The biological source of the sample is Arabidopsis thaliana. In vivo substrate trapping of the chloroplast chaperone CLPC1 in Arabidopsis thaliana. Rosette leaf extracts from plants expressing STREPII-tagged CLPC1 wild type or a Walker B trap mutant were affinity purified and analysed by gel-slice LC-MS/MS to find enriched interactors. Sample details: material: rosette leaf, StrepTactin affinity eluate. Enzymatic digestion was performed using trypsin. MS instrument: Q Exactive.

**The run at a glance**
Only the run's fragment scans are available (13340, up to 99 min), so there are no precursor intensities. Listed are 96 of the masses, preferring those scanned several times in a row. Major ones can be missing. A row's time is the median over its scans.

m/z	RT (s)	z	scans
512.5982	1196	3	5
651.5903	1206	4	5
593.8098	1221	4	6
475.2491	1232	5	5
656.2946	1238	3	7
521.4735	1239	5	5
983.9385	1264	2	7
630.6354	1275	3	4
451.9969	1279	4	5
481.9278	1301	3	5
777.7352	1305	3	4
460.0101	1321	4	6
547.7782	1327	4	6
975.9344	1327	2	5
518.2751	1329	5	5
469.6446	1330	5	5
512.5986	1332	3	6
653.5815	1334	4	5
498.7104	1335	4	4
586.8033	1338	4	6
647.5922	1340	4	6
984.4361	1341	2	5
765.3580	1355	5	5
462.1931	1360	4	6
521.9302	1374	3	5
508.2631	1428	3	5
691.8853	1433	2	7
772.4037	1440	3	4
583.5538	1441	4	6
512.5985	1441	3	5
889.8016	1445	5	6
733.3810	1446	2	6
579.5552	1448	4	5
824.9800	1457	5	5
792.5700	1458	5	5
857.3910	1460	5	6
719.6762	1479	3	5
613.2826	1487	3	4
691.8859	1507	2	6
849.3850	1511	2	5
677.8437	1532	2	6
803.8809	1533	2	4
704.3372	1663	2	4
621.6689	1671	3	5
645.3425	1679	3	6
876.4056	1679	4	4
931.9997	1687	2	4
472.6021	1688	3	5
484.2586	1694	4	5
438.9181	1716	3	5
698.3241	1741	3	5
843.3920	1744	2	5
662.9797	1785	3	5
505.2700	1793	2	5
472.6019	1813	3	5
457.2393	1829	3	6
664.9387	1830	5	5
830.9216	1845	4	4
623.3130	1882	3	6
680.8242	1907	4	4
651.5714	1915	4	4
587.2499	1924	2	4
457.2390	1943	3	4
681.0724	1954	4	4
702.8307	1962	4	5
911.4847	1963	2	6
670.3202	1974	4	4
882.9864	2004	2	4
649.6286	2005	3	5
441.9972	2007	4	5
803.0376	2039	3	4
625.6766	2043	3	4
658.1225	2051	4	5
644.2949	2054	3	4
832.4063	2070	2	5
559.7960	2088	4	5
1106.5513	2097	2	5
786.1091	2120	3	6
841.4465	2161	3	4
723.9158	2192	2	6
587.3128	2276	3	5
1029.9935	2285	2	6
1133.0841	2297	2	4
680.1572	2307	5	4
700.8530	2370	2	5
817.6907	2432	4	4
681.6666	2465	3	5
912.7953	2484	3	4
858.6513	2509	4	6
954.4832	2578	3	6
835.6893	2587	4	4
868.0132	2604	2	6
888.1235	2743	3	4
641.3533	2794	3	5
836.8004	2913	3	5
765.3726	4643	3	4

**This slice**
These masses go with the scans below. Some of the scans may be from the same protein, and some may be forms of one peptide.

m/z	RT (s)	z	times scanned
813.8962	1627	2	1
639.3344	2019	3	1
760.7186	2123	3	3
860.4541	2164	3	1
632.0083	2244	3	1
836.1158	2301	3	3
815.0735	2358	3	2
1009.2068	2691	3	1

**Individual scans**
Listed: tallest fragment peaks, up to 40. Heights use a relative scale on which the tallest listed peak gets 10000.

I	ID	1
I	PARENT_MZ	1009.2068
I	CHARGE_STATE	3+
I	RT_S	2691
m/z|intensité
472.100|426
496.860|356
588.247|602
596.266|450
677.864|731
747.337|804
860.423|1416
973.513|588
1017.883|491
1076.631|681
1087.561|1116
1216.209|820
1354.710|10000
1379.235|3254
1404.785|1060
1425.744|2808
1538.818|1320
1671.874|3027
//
Proposed peptides:
#1 GPNPETPEILKPDVIAPGLNILAAW[Dioxidation]PDR | 0.35
#2 other | 0.65
Assigned peaks:
y(4)-NH3 588.247
b(6) 596.266
y(12)^2 677.864
y(6) 747.337
y(7) 860.423
y(8) 973.513
y(9) 1087.561
y(12) 1354.710
y(25)^2 1379.235
y(13) 1425.744
y(14) 1538.818
b(16) 1671.874

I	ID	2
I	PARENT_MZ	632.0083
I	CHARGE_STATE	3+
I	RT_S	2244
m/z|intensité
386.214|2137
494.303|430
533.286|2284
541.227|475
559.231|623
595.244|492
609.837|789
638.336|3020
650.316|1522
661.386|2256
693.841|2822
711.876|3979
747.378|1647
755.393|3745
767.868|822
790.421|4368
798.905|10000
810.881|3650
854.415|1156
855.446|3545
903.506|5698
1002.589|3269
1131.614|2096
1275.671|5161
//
Proposed peptides:
#1 ALISSFGSEVIEKFPNR | 0.99
Assigned peaks:
y(3) 386.214
y(4) 533.286
y(10)^2 609.837
y(11)^2 638.336
y(5) 661.386
y(12)^2 711.876
y(13)^2 755.393
y(6) 790.421
y(14)^2 798.905
y(15)^2 855.446
y(7) 903.506
y(8) 1002.589
y(9) 1131.614
y(11) 1275.671

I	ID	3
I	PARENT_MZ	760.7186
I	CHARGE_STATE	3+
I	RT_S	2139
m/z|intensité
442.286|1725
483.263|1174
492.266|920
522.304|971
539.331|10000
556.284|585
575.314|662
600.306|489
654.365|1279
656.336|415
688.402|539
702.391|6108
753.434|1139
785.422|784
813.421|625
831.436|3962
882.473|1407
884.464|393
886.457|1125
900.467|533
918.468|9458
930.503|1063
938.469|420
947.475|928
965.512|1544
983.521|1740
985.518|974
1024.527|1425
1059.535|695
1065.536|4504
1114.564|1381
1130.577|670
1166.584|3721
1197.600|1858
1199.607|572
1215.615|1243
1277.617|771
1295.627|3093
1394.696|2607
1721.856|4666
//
Proposed peptides:
#1 MTPTKPMVVETFSEYPPLGR | 0.99
Assigned peaks:
y(5)-NH3 522.304
y(5) 539.331
PMVVE internal 556.284
PTKPMV internal 654.365
y(6) 702.391
y(7)-H2O 813.421
y(7) 831.436
b(8) 886.457
y(8) 918.468
b(9) 985.518
y(18)^2 1024.527
y(9) 1065.536
b(10) 1114.564
y(10) 1166.584
b(11)-H2O 1197.600
b(11) 1215.615
y(11)-H2O 1277.617
y(11) 1295.627
y(12) 1394.696
y(15) 1721.856

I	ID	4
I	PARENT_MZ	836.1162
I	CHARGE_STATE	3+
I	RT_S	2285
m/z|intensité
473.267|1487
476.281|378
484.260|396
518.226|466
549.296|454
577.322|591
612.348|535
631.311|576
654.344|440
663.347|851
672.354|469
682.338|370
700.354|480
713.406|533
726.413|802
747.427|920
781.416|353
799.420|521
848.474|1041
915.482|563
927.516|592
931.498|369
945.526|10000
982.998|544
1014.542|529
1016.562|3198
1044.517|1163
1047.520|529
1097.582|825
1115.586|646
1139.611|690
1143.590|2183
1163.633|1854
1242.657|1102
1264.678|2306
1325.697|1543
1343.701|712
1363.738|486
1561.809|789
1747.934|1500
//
Proposed peptides:
#1 VETGMIKPGMVVTFAPTGLTTEVK | 0.99
Assigned peaks:
y(9)^2 473.267
PGMVV internal 484.260
b(5) 518.226
y(5) 577.322
b(6) 631.311
b(13)-H2O^2 663.347
b(13)^2 672.354
y(7) 747.427
b(15)^2 781.416
y(8) 848.474
y(9)-H2O 927.516
y(9) 945.526
y(10) 1016.562
b(10) 1044.517
y(22)^2 1139.611
b(11) 1143.590
y(11) 1163.633
b(12) 1242.657
y(12) 1264.678
b(13)-H2O 1325.697
b(13) 1343.701
y(13) 1363.738
b(15) 1561.809
y(17) 1747.934

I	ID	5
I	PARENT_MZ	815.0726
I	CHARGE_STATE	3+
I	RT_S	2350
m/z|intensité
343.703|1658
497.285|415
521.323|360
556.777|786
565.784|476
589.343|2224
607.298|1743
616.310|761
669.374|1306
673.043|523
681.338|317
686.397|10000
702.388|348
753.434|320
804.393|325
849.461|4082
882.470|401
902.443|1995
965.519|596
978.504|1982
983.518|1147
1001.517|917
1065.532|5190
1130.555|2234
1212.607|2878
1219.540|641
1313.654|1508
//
Proposed peptides:
#1 MTPTKPM[Oxidation]VVETFSEYPPLGRF | 0.60
#2 M[Oxidation]TPTKPMVVETFSEYPPLGRF | 0.25
#3 other | 0.15
The doubt is over which residue is modified.
Assigned peaks (top candidate):
y(6)^2 343.703
PPLGR internal 521.323
b(10)-H2O^2 556.777
b(10)^2 565.784
y(5) 589.343
b(11)-H2O^2 607.298
b(11)^2 616.310
y(6)-NH3 669.374
b(12)-NH3^2 681.338
y(6) 686.397
y(7) 849.461
b(8) 902.443
y(8) 978.504
b(9)-H2O 983.518
b(9) 1001.517
y(9) 1065.532
b(10) 1130.555
y(10) 1212.607
y(11) 1313.654

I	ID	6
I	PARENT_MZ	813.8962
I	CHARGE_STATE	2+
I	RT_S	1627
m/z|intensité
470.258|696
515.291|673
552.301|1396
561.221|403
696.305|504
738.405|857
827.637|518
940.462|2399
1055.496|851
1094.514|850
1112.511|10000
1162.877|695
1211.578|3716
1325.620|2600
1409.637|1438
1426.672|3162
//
Proposed peptides:
#1 TVTNVGDSDSVYEIK | 0.99
Assigned peaks:
y(4) 552.301
y(6) 738.405
y(8) 940.462
y(9) 1055.496
y(10)-H2O 1094.514
y(10) 1112.511
y(11) 1211.578
y(12) 1325.620
y(13)-NH3 1409.637
y(13) 1426.672

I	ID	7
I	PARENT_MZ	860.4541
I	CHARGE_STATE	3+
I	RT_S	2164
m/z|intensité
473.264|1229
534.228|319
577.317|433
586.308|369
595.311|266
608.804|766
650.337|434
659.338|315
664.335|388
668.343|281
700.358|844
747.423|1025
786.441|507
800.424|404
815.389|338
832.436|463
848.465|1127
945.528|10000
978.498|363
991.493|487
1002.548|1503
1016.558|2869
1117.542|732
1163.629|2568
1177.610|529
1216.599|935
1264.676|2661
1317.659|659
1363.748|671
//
Proposed peptides:
#1 VETGM[Oxidation]IK[Carbamidomethyl]PGMVVTFAPTGLTTEVK | 0.25
#2 [Carbamidomethyl]-VETGM[Oxidation]IKPGMVVTFAPTGLTTEVK | 0.05
#3 other | 0.70
The doubt is over which residue is modified.
Assigned peaks (top candidate):
y(9)^2 473.264
b(5) 534.228
y(5) 577.317
b(11)^2 608.804
b(13)-NH3^2 700.358
y(7) 747.423
b(7)-NH3 815.389
b(7) 832.436
y(8) 848.465
y(9) 945.528
y(10) 1016.558
b(10) 1117.542
y(11) 1163.629
b(11) 1216.599
y(12) 1264.676
y(13) 1363.748

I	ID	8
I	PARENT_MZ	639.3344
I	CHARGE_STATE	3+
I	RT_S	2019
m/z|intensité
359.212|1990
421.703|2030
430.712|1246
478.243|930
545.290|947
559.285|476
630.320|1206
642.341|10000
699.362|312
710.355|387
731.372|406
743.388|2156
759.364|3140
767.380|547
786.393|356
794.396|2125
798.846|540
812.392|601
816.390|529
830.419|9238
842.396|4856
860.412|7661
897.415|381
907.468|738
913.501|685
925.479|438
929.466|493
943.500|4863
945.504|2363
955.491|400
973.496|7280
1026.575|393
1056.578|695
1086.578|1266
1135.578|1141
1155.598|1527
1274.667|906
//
Proposed peptides:
#1 IRDSSAETLLSTPWPSR | 0.99
Assigned peaks:
b(8)-H2O^2 421.703
b(8)^2 430.712
b(9)-H2O^2 478.243
y(4) 545.290
b(5) 559.285
b(6) 630.320
y(5) 642.341
a(7) 731.372
y(6) 743.388
b(7) 759.364
y(7)-H2O 812.392
y(7) 830.419
b(8)-H2O 842.396
b(8) 860.412
y(8)-H2O 925.479
y(8) 943.500
a(9) 945.504
b(9)-H2O 955.491
b(9) 973.496
y(9) 1056.578
b(10) 1086.578
b(11)-H2O 1155.598
b(12) 1274.667

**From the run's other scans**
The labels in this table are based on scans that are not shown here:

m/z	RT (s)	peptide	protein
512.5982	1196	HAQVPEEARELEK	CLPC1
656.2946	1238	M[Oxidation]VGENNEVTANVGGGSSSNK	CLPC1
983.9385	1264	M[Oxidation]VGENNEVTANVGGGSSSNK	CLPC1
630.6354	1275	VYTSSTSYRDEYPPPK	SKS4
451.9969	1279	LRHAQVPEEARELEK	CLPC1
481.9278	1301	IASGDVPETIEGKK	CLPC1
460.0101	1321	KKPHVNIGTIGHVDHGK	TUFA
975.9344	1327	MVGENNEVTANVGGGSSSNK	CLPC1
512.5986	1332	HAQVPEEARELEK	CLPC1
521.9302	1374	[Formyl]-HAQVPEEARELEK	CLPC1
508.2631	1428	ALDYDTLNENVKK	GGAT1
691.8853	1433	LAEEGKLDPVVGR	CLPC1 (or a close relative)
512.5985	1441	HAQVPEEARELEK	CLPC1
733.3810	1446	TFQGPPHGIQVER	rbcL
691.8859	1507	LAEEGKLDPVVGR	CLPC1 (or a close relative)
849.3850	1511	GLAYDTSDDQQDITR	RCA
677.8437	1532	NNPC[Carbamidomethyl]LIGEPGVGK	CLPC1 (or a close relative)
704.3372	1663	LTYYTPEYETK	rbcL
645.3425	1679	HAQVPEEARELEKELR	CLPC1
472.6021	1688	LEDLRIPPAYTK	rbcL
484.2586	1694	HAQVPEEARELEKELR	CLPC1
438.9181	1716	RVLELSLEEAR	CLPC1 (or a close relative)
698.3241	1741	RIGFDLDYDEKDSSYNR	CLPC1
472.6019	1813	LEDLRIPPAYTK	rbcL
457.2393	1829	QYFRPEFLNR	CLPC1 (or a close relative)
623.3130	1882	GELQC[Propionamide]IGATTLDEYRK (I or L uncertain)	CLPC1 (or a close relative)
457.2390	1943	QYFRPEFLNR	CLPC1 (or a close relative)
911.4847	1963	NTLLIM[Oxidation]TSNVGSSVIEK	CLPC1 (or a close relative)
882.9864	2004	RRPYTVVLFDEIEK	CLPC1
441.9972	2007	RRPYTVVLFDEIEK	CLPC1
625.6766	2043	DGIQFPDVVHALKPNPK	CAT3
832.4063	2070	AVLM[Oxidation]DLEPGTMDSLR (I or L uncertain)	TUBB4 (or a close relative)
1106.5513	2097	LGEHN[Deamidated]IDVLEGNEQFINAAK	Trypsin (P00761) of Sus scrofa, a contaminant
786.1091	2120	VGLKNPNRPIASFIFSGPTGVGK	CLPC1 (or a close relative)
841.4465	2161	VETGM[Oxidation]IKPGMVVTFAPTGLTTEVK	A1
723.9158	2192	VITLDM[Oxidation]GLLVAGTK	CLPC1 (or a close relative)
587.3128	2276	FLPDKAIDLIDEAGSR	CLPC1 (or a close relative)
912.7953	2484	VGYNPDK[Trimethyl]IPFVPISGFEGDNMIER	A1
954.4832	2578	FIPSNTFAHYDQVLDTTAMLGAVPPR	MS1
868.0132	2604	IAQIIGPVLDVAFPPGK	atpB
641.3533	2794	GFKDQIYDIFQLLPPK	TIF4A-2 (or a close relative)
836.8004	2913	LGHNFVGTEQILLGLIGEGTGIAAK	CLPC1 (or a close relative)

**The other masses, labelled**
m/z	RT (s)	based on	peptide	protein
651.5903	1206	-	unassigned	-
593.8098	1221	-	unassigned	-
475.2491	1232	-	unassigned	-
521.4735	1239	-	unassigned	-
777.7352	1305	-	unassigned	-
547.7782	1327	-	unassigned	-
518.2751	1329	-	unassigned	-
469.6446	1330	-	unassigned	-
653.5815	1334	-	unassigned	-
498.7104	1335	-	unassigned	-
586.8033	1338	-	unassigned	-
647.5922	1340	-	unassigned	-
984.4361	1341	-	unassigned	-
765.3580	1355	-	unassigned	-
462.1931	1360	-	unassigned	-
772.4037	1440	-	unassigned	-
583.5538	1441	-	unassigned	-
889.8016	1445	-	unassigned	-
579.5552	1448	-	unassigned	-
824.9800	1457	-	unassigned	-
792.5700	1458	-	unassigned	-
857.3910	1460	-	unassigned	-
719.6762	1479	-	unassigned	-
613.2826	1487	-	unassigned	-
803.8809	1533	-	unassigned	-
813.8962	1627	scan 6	TVTNVGDSDSVYEIK	SBT1.5
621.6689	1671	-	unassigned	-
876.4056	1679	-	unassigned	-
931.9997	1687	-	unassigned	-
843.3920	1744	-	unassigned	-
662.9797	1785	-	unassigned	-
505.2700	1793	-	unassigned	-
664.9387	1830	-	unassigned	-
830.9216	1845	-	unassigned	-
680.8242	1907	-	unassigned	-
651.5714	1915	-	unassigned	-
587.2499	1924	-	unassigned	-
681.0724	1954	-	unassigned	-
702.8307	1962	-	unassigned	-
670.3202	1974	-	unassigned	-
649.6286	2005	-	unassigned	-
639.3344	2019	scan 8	IRDSSAETLLSTPWPSR	ABCI7
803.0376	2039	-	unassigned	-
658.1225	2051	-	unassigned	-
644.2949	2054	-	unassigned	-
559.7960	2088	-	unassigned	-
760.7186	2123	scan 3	MTPTKPMVVETFSEYPPLGR	A1
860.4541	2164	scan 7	VETGM[Oxidation]IK[Carbamidomethyl]PGMVVTFAPTGLTTEVK (only a guess)	A1, if the peptide is right
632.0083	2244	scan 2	ALISSFGSEVIEKFPNR	ABCI7
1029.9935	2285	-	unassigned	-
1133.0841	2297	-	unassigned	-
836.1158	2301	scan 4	VETGMIKPGMVVTFAPTGLTTEVK	A1
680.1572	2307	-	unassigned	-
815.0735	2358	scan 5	MTPTKPM[Oxidation]VVETFSEYPPLGRF (site uncertain)	A1
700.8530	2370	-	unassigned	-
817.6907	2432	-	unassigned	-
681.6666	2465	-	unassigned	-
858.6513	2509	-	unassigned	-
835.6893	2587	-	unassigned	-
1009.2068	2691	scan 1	GPNPETPEILKPDVIAPGLNILAAW[Dioxidation]PDR (only a guess)	SBT1.5, if the peptide is right
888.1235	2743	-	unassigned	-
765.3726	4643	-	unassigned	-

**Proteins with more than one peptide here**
- Scans 2 and 8: 2 peptides of Protein ABCI7, chloroplastic (ABCI7, Q9LQK7). These scans cover residues 70-86 and 445-461 of its 475 residues.
- Scans 3, 4 and 5: 3 peptides of Elongation factor 1-alpha 1 (A1, P0DH99). These scans cover residues 255-278 and 392-412 of its 449 residues. Scan 7 may belong here too.